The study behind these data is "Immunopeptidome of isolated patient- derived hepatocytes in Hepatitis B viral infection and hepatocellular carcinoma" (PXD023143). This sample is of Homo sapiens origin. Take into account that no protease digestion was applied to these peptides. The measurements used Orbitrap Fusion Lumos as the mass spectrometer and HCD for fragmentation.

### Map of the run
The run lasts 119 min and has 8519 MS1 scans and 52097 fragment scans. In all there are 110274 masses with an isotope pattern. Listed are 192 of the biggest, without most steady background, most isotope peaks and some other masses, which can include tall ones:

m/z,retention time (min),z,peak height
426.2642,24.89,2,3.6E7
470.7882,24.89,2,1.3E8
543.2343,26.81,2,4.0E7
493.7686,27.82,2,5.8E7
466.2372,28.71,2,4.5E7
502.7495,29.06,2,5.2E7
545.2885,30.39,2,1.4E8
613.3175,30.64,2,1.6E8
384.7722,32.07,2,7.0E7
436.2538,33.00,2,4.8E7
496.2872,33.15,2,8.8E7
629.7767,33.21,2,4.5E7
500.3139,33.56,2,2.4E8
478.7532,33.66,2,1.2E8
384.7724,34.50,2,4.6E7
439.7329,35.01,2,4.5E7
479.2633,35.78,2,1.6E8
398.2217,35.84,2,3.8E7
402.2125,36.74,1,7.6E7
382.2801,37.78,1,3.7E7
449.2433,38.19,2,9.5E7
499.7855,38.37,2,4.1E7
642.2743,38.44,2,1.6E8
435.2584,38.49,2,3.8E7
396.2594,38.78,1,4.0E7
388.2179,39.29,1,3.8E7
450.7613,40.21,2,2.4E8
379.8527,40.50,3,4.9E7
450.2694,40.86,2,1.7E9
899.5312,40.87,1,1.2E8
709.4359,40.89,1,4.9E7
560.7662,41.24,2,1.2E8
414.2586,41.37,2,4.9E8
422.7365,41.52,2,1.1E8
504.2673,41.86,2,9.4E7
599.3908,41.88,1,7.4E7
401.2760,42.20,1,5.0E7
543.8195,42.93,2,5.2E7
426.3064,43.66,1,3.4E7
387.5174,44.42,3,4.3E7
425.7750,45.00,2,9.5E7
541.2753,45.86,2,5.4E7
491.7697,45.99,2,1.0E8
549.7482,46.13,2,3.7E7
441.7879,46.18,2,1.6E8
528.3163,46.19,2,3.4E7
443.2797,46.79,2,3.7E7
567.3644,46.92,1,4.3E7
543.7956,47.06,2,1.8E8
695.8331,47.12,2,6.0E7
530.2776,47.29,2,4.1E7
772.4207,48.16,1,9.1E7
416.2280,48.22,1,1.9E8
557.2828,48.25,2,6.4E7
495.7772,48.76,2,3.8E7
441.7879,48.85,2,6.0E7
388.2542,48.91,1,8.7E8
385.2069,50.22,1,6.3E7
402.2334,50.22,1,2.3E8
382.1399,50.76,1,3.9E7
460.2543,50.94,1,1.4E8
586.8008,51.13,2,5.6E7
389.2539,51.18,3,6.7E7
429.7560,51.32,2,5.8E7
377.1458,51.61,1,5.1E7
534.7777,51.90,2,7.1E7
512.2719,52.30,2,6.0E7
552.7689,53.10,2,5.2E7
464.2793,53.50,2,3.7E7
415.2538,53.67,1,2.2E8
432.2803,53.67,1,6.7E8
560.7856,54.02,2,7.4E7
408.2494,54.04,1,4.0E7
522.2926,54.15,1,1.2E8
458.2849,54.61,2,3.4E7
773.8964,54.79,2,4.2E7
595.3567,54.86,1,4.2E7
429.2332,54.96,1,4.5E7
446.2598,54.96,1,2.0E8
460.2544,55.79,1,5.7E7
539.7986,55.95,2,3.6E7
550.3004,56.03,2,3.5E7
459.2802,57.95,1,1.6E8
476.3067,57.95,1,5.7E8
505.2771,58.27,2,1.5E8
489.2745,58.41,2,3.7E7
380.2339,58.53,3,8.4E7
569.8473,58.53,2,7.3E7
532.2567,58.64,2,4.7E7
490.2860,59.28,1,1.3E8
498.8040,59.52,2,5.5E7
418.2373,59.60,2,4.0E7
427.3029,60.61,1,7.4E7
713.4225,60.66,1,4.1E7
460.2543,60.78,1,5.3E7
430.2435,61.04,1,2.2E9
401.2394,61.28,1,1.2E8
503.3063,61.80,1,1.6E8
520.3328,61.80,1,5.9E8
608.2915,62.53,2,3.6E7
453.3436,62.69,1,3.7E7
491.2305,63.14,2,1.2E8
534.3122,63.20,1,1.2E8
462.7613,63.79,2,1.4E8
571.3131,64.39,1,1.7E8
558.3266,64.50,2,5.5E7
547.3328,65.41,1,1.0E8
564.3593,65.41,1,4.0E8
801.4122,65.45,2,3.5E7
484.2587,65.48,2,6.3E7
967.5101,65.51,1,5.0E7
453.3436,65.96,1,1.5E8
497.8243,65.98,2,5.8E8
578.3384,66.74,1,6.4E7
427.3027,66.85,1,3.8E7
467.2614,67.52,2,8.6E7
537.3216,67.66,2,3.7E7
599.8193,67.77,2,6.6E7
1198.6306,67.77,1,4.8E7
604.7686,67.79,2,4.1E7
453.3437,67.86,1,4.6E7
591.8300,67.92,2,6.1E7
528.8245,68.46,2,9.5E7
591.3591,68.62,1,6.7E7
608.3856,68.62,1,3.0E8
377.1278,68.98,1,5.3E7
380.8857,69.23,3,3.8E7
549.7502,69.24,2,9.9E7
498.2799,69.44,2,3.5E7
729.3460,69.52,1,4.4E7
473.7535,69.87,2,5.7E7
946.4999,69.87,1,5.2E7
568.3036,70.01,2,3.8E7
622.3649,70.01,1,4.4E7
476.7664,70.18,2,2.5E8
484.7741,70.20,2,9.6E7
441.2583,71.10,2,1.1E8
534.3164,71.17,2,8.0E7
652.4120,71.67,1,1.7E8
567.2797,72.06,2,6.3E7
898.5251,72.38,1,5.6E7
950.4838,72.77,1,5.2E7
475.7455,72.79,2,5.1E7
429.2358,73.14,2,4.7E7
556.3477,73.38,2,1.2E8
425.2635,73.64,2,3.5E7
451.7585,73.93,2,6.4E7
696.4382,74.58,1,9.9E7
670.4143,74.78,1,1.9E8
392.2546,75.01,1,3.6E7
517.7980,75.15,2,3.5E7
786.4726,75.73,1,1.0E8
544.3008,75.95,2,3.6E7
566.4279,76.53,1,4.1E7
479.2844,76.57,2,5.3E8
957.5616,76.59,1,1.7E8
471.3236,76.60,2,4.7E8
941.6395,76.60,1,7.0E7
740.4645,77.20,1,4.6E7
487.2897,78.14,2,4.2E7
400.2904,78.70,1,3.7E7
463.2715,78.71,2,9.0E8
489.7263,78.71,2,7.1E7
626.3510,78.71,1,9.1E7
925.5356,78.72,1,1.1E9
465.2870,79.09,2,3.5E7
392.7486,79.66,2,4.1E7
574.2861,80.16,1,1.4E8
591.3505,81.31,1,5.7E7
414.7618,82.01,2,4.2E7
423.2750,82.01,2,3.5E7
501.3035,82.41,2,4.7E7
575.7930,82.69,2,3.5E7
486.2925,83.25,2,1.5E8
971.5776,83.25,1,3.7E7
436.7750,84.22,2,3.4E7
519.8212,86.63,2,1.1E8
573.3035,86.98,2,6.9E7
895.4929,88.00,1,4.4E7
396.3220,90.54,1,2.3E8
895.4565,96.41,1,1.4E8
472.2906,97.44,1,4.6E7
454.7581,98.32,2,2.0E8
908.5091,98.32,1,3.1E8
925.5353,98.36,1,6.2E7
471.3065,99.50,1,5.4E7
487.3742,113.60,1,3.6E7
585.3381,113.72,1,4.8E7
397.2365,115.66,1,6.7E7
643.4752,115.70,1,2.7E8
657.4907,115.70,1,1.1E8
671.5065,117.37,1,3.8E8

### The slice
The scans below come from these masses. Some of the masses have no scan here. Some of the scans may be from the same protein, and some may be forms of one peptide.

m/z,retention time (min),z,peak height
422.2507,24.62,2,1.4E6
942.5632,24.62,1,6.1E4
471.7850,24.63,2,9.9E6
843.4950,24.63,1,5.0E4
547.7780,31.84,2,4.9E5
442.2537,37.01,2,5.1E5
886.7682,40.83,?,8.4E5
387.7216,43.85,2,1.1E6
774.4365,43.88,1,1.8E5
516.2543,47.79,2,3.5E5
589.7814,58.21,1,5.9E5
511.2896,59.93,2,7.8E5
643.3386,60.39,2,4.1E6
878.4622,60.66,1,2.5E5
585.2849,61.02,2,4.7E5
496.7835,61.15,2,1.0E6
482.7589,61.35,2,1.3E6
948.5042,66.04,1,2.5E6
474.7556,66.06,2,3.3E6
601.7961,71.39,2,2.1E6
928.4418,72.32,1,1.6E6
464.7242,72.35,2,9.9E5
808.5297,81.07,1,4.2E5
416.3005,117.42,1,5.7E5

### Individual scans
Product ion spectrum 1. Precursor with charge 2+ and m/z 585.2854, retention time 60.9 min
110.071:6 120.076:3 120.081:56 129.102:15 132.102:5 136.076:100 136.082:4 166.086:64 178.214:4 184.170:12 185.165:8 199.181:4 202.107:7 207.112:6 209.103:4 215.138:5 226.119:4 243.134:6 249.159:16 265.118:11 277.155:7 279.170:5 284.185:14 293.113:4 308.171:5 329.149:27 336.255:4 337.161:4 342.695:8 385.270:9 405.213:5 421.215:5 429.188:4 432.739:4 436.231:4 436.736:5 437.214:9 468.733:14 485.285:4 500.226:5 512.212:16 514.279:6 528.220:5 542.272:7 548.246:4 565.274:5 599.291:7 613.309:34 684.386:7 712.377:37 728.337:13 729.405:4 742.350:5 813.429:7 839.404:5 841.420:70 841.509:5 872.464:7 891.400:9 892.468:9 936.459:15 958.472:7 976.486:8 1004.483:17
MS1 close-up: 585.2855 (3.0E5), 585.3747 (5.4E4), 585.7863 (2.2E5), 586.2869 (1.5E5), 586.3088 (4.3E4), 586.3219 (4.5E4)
Annotation:
- 166.086: y1+
- 329.149: y2+
- 277.155: b2+
- 405.213: b3+
- 542.272: b4+
- 613.309: b5+
- 712.377: b6+
- 841.420: b7+
- 421.215: b7++
- 1004.483: b8+
- 249.159: a2+
- 514.279: a4+
- 684.386: a6+
- 813.429: a7+
- 976.486: a8+
- 209.103: int. HA
- 265.118: int. EY-CO
- 293.113: int. EY
- 308.171: int. HAV
- 337.161: int. QHA
- 429.188: int. YQH
- 436.231: int. QHAV
- 437.214: int. HAVE
- 500.226: int. YQHA
- 110.071: Imm-H
- 120.081: Imm-F
- 136.076: Imm-Y
Match: LYQHAVEYF - high, 99%
Source protein: Vacuolar protein sorting-associated protein 4A (VPS4A, Q9UN37)

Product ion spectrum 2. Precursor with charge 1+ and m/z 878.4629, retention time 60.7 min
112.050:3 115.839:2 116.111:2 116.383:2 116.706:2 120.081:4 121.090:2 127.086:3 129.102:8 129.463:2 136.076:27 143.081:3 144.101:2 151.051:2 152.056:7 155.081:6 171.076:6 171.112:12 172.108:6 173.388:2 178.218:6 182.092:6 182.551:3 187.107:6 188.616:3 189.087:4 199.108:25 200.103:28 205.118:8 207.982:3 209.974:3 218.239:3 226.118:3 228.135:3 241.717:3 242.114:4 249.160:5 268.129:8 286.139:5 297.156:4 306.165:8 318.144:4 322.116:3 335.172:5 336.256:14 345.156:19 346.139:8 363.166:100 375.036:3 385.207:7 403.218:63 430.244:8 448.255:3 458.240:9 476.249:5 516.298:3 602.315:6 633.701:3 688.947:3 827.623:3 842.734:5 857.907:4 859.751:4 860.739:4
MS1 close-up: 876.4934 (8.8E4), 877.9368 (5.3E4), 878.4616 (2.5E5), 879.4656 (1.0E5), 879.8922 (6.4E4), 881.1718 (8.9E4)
Annotation:
- 205.118: y2+
- 306.165: y3+
- 403.218: y4+
- 516.298: y5+
- 200.103: b2+
- 363.166: b3+
- 476.249: b4+
- 187.107: y2-H2O+
- 385.207: y4-H2O+
- 458.240: b4-H2O+
- 172.108: a2+
- 335.172: a3+
- 448.255: a4+
- 171.076: int. TS-H2O
- 171.112: int. PT-CO
- 189.087: int. TS
- 199.108: int. PT
- 268.129: int. PTS-H2O
- 286.139: int. PTS
- 136.076: Imm-Y
Match: QAYIPTSV - high, 99%
Source protein: Homeodomain-interacting protein kinase 3 (HIPK3, Q9H422)

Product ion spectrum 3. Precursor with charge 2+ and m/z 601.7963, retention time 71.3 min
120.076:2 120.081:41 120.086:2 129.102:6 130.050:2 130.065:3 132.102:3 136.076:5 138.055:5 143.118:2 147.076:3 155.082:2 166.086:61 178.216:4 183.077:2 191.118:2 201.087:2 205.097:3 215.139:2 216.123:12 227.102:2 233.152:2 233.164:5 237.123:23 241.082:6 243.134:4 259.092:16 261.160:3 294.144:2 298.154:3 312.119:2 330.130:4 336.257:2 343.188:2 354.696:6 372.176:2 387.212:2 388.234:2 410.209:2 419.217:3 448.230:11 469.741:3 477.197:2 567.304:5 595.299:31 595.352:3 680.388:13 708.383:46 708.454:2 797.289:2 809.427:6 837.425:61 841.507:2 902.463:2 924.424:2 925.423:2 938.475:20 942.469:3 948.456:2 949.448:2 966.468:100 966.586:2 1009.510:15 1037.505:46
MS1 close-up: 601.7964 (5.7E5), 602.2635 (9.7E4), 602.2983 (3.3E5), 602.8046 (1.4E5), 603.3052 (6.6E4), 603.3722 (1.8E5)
Annotation:
- 166.086: y1+
- 237.123: y2+
- 448.230: b3+
- 595.299: b4+
- 298.154: b4++
- 708.383: b5+
- 354.696: b5++
- 837.425: b6+
- 419.217: b6++
- 966.468: b7+
- 1037.505: b8+
- 477.197: y4-H2O+
- 410.209: b6-H2O++
- 948.456: b7-H2O+
- 949.448: b7-NH3+
- 567.304: a4+
- 680.388: a5+
- 809.427: a6+
- 938.475: a7+
- 1009.510: a8+
- 183.077: int. EA-H2O
- 201.087: int. EA
- 215.139: int. IE-CO
- 233.164: int. FI-CO
- 241.082: int. EE-H2O
- 243.134: int. IE
- 259.092: int. EE
- 261.160: int. FI
- 312.119: int. EEA-H2O
- 330.130: int. EEA
- 372.176: int. IEE
- 120.081: Imm-F
- 136.076: Imm-Y
Match: RYQFIEEAF - low, 50%; alternatively RYQFLEEAF - low, 50%
Source protein: Transcription intermediary factor 1-alpha (TRIM24, O15164) (or a close relative)

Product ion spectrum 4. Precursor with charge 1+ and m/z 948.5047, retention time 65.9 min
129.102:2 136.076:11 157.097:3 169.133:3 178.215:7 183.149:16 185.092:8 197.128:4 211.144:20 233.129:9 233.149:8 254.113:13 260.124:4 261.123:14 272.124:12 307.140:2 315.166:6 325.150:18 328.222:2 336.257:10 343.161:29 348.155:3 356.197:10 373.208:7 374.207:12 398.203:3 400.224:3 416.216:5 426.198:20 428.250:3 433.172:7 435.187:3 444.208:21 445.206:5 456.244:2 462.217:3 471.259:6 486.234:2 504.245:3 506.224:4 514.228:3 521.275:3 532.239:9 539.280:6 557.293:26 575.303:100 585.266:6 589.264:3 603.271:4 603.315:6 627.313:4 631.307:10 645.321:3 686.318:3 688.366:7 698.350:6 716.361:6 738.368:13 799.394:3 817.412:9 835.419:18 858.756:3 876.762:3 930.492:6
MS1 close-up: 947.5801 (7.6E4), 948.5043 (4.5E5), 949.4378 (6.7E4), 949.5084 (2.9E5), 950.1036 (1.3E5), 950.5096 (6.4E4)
Annotation:
- 233.149: y2+
- 575.303: y6+
- 738.368: y7+
- 835.419: y8+
- 211.144: b2+
- 374.207: b3+
- 471.259: b4+
- 645.321: b6+
- 716.361: b7+
- 817.412: b8+
- 373.208: y4-H2O+
- 557.293: y6-H2O+
- 627.313: b6-H2O+
- 698.350: b7-H2O+
- 799.394: b8-H2O+
- 183.149: a2+
- 688.366: a7+
- 930.492: p-H2O+
- 157.097: int. PS-CO
- 185.092: int. PS
- 233.129: int. PY-CO
- 254.113: int. PSS-H2O
- 260.124: int. SAT
- 261.123: int. PY
- 272.124: int. PSS
- 343.161: int. PSSA
- 348.155: int. YPS
- 435.187: int. YPSS
- 444.208: int. PSSAT
- 445.206: int. PYPS
- 532.239: int. PYPSS
- 136.076: Imm-Y
Match: LPYPSSATL - high, 99%
Source protein: Homeodomain-interacting protein kinase 3 (HIPK3, Q9H422)

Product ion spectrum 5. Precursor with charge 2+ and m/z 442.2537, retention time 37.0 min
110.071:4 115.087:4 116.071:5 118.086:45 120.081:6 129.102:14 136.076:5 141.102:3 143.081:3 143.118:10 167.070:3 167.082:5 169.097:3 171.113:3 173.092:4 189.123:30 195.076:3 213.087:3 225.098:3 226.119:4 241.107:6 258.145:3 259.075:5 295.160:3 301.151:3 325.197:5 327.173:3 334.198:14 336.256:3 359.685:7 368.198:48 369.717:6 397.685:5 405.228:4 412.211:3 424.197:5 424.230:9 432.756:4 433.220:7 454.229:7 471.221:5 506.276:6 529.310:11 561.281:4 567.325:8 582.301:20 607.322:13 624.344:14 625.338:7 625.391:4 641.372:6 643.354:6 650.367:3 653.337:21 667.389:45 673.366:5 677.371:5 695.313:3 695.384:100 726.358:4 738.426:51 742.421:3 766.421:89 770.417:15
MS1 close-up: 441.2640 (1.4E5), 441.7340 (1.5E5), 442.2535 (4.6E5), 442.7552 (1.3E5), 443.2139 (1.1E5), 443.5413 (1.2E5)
Annotation:
- 118.086: y1+
- 189.123: y2+
- 673.366: y7+
- 770.417: y8+
- 567.325: b5+
- 624.344: b6+
- 695.384: b7+
- 766.421: b8+
- 171.113: y2-H2O+
- 607.322: b6-NH3+
- 677.371: b7-H2O+
- 667.389: a7+
- 738.426: a8+
- 115.087: int. AA-CO
- 143.081: int. AA
- 325.197: int. PRA
- 582.301: int. PRAEGA
Match: LPRAEGAAV - high, 99%
Source protein: Period circadian protein homolog 1 (PER1, O15534)

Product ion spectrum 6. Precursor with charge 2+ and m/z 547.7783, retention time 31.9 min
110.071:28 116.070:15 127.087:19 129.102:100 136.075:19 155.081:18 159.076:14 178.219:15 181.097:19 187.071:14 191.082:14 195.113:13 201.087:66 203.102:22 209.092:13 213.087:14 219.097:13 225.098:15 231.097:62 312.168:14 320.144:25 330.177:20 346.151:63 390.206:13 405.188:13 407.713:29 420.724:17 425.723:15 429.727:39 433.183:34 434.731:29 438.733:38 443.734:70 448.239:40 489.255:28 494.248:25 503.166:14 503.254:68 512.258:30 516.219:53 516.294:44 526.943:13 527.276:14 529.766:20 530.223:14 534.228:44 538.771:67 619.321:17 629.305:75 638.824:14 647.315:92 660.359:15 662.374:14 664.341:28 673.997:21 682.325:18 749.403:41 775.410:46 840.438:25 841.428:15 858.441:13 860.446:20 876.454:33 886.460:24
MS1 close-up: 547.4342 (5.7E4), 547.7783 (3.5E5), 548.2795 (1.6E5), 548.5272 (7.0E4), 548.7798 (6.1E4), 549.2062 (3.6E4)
Annotation:
- 219.097: y2+
- 320.144: y3+
- 448.239: y4+
- 662.374: y6+
- 749.403: y7+
- 886.460: y8+
- 443.734: y8++
- 209.092: b2+
- 346.151: b3+
- 433.183: b4+
- 534.228: b5+
- 647.315: b6+
- 775.410: b7+
- 876.454: b8+
- 438.733: b8++
- 503.254: b9++
- 201.087: y2-H2O+
- 434.731: y8-H2O++
- 191.082: b2-H2O+
- 516.219: b5-H2O+
- 629.305: b6-H2O+
- 858.441: b8-H2O+
- 429.727: b8-H2O++
- 494.248: b9-H2O++
- 181.097: a2+
- 405.188: a4+
- 619.321: a6+
- 538.771: p-H2O++
- 203.102: int. TE-CO
- 213.087: int. TE-H2O
- 225.098: int. HS
- 231.097: int. TE
- 110.071: Imm-H
Match: [-17.0265]-QPHSTIKTEA - high, 99%
Source protein: Beta-galactosidase (GLB1, P16278)

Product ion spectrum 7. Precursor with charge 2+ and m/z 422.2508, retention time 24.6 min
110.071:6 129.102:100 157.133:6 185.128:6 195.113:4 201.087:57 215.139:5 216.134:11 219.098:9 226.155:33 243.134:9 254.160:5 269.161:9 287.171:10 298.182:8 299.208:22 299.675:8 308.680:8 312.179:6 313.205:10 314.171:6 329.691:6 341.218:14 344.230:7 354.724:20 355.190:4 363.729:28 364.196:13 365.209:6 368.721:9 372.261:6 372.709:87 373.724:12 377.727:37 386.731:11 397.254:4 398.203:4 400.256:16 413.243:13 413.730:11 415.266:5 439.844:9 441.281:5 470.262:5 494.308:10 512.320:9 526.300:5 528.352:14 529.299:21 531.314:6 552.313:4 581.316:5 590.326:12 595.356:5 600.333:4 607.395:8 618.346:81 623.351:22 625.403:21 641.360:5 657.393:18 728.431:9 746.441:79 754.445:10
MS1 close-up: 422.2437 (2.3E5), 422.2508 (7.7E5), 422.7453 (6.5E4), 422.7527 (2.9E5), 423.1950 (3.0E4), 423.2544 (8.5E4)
Annotation:
- 219.098: y2+
- 531.314: y5+
- 618.346: y6+
- 746.441: y7+
- 373.724: y7++
- 226.155: b2+
- 441.281: b4+
- 512.320: b5+
- 625.403: b6+
- 313.205: b6++
- 754.445: b7+
- 377.727: b7++
- 201.087: y2-H2O+
- 314.171: y3-H2O+
- 600.333: y6-H2O+
- 728.431: y7-H2O+
- 365.209: y7-NH3++
- 494.308: b5-H2O+
- 607.395: b6-H2O+
- 368.721: b7-H2O++
- 413.243: p-H2O++
- 157.133: int. AL-CO
- 185.128: int. AL
- 215.139: int. LE-CO
- 216.134: int. KS
- 243.134: int. LE
- 269.161: int. SKA-H2O
- 287.171: int. SKA
- 344.230: int. KSK
- 400.256: int. SKAL
- 415.266: int. KSKA
Match: PKSKALEA - high, 99%
Source protein: Aldo-keto reductase family 1 member C2 (AKR1C2, P52895) (or a close relative)

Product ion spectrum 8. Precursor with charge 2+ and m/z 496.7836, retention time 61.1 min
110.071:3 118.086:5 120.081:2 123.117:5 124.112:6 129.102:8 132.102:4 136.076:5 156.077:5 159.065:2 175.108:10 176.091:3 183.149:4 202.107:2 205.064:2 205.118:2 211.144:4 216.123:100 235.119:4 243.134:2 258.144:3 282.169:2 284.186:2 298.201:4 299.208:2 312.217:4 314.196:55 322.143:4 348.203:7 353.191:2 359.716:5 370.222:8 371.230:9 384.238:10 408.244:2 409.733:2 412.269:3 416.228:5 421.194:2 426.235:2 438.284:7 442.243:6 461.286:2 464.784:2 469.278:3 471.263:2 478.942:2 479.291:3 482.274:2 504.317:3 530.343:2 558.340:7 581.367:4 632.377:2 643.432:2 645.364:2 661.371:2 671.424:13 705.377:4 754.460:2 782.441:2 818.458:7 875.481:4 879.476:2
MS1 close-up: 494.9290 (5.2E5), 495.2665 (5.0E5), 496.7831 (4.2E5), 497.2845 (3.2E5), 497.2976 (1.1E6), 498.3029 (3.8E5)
Annotation:
- 118.086: y1+
- 175.108: y2+
- 322.143: y3+
- 645.364: y6+
- 879.476: y8+
- 211.144: b2+
- 348.203: b3+
- 558.340: b5+
- 671.424: b6+
- 818.458: b7+
- 409.733: b7++
- 875.481: b8+
- 258.144: y3-CH4SO+
- 371.230: y4-CH4SO+
- 581.367: y6-CH4SO+
- 754.460: b7-CH4SO+
- 183.149: a2+
- 530.343: a5+
- 643.432: a6+
- 464.784: p-CH4SO++
- 110.071: Imm-H
Match: IPHPLIM[+15.9949]GV - high, 99%
Source protein: COP9 signalosome complex subunit 2 (COPS2, P61201)

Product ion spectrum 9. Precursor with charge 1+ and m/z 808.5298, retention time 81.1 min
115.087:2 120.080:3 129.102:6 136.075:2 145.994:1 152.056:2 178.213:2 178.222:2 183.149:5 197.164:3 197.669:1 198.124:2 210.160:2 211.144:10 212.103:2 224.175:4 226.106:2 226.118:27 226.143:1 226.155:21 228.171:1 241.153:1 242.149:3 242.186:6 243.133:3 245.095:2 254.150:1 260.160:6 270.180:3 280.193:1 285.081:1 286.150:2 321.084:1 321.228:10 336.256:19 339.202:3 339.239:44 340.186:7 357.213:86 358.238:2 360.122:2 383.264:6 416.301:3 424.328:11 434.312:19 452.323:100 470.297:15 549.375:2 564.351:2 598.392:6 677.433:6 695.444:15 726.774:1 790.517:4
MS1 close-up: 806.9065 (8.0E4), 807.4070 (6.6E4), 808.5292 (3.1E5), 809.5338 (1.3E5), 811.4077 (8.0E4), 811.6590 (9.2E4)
Annotation:
- 260.160: y2+
- 357.213: y3+
- 470.297: y4+
- 598.392: y5+
- 695.444: y6+
- 211.144: b2+
- 339.239: b3+
- 452.323: b4+
- 549.375: b5+
- 677.433: b6+
- 242.149: y2-H2O+
- 339.202: y3-H2O+
- 434.312: b4-H2O+
- 183.149: a2+
- 424.328: a4+
- 790.517: p-H2O+
- 198.124: int. PQ-CO
- 226.118: int. PQ
- 226.155: int. PK
- 242.186: int. KL
- 564.351: int. PKLPQ
Match: IPKLPQL - medium, 80%; alternatively KLPLPQL - very low, 5%

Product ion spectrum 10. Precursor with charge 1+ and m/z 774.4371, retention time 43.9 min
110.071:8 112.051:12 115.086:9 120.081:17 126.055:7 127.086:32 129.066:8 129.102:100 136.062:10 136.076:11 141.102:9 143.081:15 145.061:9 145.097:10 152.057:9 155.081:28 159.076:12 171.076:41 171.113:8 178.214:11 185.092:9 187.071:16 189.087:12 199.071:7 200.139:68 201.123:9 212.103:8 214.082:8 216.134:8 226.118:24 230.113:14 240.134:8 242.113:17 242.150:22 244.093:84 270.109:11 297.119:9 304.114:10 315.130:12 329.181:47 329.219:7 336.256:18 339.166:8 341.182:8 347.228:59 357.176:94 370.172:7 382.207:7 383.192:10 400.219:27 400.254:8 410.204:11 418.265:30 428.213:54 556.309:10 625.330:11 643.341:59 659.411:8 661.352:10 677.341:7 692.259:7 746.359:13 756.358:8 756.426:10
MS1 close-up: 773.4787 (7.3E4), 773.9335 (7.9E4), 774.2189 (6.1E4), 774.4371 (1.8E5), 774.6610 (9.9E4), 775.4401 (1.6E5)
Annotation:
- 347.228: y3+
- 418.265: y4+
- 659.411: y7+
- 187.071: b2+
- 244.093: b3+
- 357.176: b4+
- 428.213: b5+
- 556.309: b6+
- 643.341: b7+
- 201.123: y2-H2O+
- 329.219: y3-H2O+
- 400.254: y4-H2O+
- 339.166: b4-H2O+
- 410.204: b5-H2O+
- 625.330: b7-H2O+
- 159.076: a2+
- 329.181: a4+
- 400.219: a5+
- 756.426: p-H2O+
- 242.150: int. AGL
Match: DAGLAKSI - high, 99%
Source protein: Aldo-keto reductase family 1 member C2 (AKR1C2, P52895) (or a close relative)

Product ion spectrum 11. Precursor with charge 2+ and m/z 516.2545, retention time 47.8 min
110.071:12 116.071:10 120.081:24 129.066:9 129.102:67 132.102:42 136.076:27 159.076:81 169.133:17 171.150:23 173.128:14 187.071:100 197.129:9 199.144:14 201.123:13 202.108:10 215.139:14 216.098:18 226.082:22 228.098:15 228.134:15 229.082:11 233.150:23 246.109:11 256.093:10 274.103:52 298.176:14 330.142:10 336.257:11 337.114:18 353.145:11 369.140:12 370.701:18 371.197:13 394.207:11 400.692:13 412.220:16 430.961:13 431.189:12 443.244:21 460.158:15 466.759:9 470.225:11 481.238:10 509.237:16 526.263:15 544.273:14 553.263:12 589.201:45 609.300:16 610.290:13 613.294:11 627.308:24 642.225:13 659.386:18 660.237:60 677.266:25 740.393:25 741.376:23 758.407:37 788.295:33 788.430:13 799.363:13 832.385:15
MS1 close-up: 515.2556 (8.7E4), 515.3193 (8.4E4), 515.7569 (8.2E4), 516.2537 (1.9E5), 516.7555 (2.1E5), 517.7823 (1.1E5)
Annotation:
- 132.102: y1+
- 233.150: y2+
- 758.407: y7+
- 187.071: b2+
- 274.103: b3+
- 470.225: b5+
- 799.363: b8+
- 215.139: y2-H2O+
- 544.273: y5-H2O+
- 740.393: y7-H2O+
- 741.376: y7-NH3+
- 256.093: b3-H2O+
- 353.145: b4-H2O+
- 553.263: b6-H2O+
- 159.076: a2+
- 246.109: a3+
- 298.176: int. PVT
- 330.142: int. TNN
- 412.220: int. PVTN
- 431.189: int. TNNT
- 526.263: int. PVTNN
- 627.308: int. PVTNNT
Match: DASPVTNNTI - fairly high, 90%
Source protein: Transcription intermediary factor 1-alpha (TRIM24, O15164)

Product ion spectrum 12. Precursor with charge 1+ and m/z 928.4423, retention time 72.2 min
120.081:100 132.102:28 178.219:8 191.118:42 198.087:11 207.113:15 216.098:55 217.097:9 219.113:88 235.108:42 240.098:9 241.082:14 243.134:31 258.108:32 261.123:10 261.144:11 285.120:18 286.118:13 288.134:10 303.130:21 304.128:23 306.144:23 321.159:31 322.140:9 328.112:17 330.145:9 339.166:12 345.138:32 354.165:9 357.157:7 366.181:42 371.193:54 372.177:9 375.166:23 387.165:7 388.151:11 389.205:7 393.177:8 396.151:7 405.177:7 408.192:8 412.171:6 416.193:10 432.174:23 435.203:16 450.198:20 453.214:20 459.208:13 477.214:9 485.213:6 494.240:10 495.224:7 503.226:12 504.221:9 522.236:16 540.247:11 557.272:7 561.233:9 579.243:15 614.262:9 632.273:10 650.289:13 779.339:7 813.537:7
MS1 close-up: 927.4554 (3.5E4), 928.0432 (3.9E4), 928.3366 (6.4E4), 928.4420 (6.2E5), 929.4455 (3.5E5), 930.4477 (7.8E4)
Annotation:
- 132.102: y1+
- 261.144: y2+
- 389.205: y3+
- 219.113: b2+
- 366.181: b3+
- 453.214: b4+
- 540.247: b5+
- 243.134: y2-H2O+
- 371.193: y3-H2O+
- 459.208: y4-NH3+
- 435.203: b4-H2O+
- 522.236: b5-H2O+
- 650.289: b6-H2O+
- 779.339: b7-H2O+
- 191.118: a2+
- 285.120: int. SSQ-H2O
- 288.134: int. AFS-H2O
- 303.130: int. SSQ
- 304.128: int. FSS-H2O
- 306.144: int. AFS
- 322.140: int. FSS
- 345.138: int. SQE
- 393.177: int. AFSS
- 432.174: int. SSQE
- 450.198: int. FSSQ
- 120.081: Imm-F
Match: FAFSSQEL - high, 99%
Source protein: mRNA decay activator protein ZFP36L1 (ZFP36L1, Q07352)

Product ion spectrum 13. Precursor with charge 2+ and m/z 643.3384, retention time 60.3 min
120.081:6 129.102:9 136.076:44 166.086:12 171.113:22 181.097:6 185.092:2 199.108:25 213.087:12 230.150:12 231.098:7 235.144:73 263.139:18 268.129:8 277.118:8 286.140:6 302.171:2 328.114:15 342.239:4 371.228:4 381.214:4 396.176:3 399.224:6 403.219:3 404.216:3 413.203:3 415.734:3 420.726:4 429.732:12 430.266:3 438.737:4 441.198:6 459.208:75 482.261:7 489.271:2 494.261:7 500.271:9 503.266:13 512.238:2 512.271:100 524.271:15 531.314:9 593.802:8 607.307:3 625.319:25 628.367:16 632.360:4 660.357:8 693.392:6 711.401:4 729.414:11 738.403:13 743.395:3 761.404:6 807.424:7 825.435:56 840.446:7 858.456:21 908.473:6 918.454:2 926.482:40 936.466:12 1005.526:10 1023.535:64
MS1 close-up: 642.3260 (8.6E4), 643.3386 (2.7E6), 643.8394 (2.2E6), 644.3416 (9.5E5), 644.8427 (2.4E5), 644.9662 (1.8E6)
Annotation:
- 166.086: y1+
- 396.176: y3+
- 524.271: y4+
- 625.319: y5+
- 738.403: y6+
- 825.435: y7+
- 926.482: y8+
- 1023.535: y9+
- 512.271: y9++
- 593.802: y10++
- 263.139: b2+
- 277.118: y2-H2O+
- 607.307: y5-H2O+
- 807.424: y7-H2O+
- 404.216: y7-H2O++
- 908.473: y8-H2O+
- 1005.526: y9-H2O+
- 503.266: y9-H2O++
- 235.144: a2+
- 171.113: int. PT-CO
- 181.097: int. PT-H2O
- 199.108: int. PT
- 213.087: int. TE-H2O
- 230.150: int. TK
- 231.098: int. TE
- 268.129: int. PTS-H2O
- 286.140: int. PTS
- 302.171: int. TSL
- 399.224: int. PTSL
- 403.219: int. TSLT
- 430.266: int. SLTK
- 500.271: int. PTSLT
- 628.367: int. PTSLTK
- 120.081: Imm-F
- 136.076: Imm-Y
Match: VYPTSLTKTEF - high, 99%
Source protein: UDP-glucuronosyltransferase 2B10 (UGT2B10, P36537) (or a close relative)

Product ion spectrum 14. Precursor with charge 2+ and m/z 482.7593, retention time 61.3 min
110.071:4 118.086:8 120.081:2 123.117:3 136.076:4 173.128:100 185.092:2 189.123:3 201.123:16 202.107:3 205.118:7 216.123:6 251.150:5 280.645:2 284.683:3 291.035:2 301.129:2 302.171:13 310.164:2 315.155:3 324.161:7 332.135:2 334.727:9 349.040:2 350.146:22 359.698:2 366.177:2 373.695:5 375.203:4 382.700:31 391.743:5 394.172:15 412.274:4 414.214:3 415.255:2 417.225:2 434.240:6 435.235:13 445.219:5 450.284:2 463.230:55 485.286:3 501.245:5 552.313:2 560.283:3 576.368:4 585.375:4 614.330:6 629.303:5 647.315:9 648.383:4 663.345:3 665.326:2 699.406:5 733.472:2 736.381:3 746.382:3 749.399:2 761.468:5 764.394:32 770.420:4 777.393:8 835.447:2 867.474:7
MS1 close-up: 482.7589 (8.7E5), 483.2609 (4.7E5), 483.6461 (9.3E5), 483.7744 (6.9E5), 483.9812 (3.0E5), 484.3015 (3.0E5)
Annotation:
- 118.086: y1+
- 205.118: y2+
- 302.171: y3+
- 415.255: y4+
- 552.313: y5+
- 764.394: y7+
- 382.700: y7++
- 201.123: b2+
- 663.345: b6+
- 746.382: y7-H2O+
- 373.695: y7-H2O++
- 173.128: a2+
- 185.092: int. PS
- 251.150: int. HL
- 350.146: int. PDH
- 366.177: int. DHL
- 435.235: int. HLPS
- 463.230: int. LPDH
- 560.283: int. PDHLP
- 647.315: int. PDHLPS
- 110.071: Imm-H
Match: SLPDHLPSV - high, 99%
Source protein: Choline/ethanolamine kinase (CHKB, Q9Y259)

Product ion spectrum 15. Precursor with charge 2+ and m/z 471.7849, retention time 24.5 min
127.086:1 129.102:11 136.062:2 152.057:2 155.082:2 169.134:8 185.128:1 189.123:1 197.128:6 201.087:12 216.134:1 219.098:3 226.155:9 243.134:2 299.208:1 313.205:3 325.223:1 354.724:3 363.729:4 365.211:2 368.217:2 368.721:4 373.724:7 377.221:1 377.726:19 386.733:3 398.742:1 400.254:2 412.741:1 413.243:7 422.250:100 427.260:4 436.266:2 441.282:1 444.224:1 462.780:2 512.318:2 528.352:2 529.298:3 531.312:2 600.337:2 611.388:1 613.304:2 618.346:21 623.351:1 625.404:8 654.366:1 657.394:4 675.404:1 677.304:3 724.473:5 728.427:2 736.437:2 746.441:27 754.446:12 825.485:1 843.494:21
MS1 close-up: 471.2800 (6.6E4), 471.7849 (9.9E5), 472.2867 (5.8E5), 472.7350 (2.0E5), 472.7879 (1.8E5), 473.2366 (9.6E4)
Relative to scan 7, the neutral mass is about 99.07 Da heavier. Shared peaks include scan 7's y2+, y5+, y6+, y7+ and y7++. Shifted by that mass, divided by the ion's charge: that scan's b2+ to 325.223 (b3+ here), b5+ to 611.388 (b6+ here), b6+ to 724.473 (b7+ here), b7++ to 427.260 (b8++ here).
Annotation:
- 219.098: y2+
- 531.312: y5+
- 618.346: y6+
- 746.441: y7+
- 373.724: y7++
- 843.494: y8+
- 422.250: y8++
- 197.128: b2+
- 325.223: b3+
- 611.388: b6+
- 724.473: b7+
- 427.260: b8++
- 201.087: y2-H2O+
- 600.337: y6-H2O+
- 728.427: y7-H2O+
- 365.211: y7-NH3++
- 825.485: y8-H2O+
- 413.243: y8-H2O++
- 169.134: a2+
- 462.780: p-H2O++
- 185.128: int. AL
- 216.134: int. KS
- 226.155: int. PK
- 243.134: int. LE
- 400.254: int. SKAL
- 441.282: int. PKSK
- 512.318: int. PKSKA
- 625.404: int. PKSKAL
Match: VPKSKALEA - high, 99%
Source protein: Aldo-keto reductase family 1 member C2 (AKR1C2, P52895) (or a close relative)

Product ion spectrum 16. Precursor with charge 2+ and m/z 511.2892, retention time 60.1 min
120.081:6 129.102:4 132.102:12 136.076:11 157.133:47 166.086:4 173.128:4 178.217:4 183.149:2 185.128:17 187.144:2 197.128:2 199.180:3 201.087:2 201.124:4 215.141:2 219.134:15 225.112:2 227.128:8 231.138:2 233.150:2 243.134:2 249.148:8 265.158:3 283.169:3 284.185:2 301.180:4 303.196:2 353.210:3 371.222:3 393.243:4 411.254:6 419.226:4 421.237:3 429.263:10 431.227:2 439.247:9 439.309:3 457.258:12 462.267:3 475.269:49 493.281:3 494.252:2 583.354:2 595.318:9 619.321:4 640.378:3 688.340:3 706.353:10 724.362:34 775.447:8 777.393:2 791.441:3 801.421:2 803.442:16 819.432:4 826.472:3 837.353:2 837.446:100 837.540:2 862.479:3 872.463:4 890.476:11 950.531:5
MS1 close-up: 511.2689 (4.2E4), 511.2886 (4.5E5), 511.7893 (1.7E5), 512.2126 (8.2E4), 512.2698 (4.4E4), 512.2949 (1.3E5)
Annotation:
- 132.102: y1+
- 219.134: y2+
- 595.318: y5+
- 724.362: y6+
- 837.446: y7+
- 419.226: y7++
- 950.531: y8+
- 185.128: b2+
- 583.354: b5+
- 640.378: b6+
- 803.442: b7+
- 890.476: b8+
- 201.124: y2-H2O+
- 706.353: y6-H2O+
- 819.432: y7-H2O+
- 872.463: b8-H2O+
- 157.133: a2+
- 775.447: a7+
- 862.479: a8+
- 215.141: int. LE-CO
- 243.134: int. LE
- 136.076: Imm-Y
Match: ALLERGYSL - high, 99%
Source protein: Serine hydroxymethyltransferase, mitochondrial (SHMT2, P34897)

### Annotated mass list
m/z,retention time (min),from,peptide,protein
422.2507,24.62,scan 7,PKSKALEA,AKR1C2 (or a close relative)
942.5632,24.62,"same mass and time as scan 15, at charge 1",VPKSKALEA,AKR1C2 (or a close relative)
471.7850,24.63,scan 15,VPKSKALEA,AKR1C2 (or a close relative)
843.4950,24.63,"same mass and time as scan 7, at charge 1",PKSKALEA,AKR1C2 (or a close relative)
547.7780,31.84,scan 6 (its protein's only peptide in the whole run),[-17.0265]-QPHSTIKTEA,GLB1 (rests on one peptide)
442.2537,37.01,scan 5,LPRAEGAAV,PER1
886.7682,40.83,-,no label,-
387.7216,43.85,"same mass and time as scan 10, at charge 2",DAGLAKSI,AKR1C2 (or a close relative)
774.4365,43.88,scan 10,DAGLAKSI,AKR1C2 (or a close relative)
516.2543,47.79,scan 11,DASPVTNNTI,TRIM24
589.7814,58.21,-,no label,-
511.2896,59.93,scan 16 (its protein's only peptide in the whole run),ALLERGYSL,SHMT2 (rests on one peptide)
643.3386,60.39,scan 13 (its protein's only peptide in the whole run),VYPTSLTKTEF,UGT2B10 (or a close relative) (rests on one peptide)
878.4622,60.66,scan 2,QAYIPTSV,HIPK3
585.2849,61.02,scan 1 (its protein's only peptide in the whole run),LYQHAVEYF,VPS4A (rests on one peptide)
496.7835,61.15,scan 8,IPHPLIM[+15.9949]GV,COPS2
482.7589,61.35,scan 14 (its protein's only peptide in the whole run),SLPDHLPSV,CHKB (rests on one peptide)
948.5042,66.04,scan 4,LPYPSSATL,HIPK3
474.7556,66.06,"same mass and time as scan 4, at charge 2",LPYPSSATL,HIPK3
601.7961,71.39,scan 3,RYQFIEEAF (I or L uncertain),TRIM24 (or a close relative)
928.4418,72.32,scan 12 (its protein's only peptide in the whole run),FAFSSQEL,ZFP36L1 (rests on one peptide)
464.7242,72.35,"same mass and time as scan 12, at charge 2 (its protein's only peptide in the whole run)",FAFSSQEL,ZFP36L1 (rests on one peptide)
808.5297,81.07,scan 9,IPKLPQL (uncertain),-
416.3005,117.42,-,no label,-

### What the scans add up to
- Scans 2 and 4: 2 peptides of Homeodomain-interacting protein kinase 3 (HIPK3, Q9H422). These scans cover residues 1078-1085 and 1119-1127 of its 1215 residues.
- Scans 3 and 11: 2 peptides of Transcription intermediary factor 1-alpha (TRIM24, O15164). These scans cover residues 255-263 and 395-404 of its 1050 residues. 1 of the peptides could also come from a close relative.
- Scans 7, 10 and 15: 3 peptides of Aldo-keto reductase family 1 member C2 (AKR1C2, P52895). These scans cover residues 29-37 and 156-163 of its 323 residues. Each could also come from a close relative.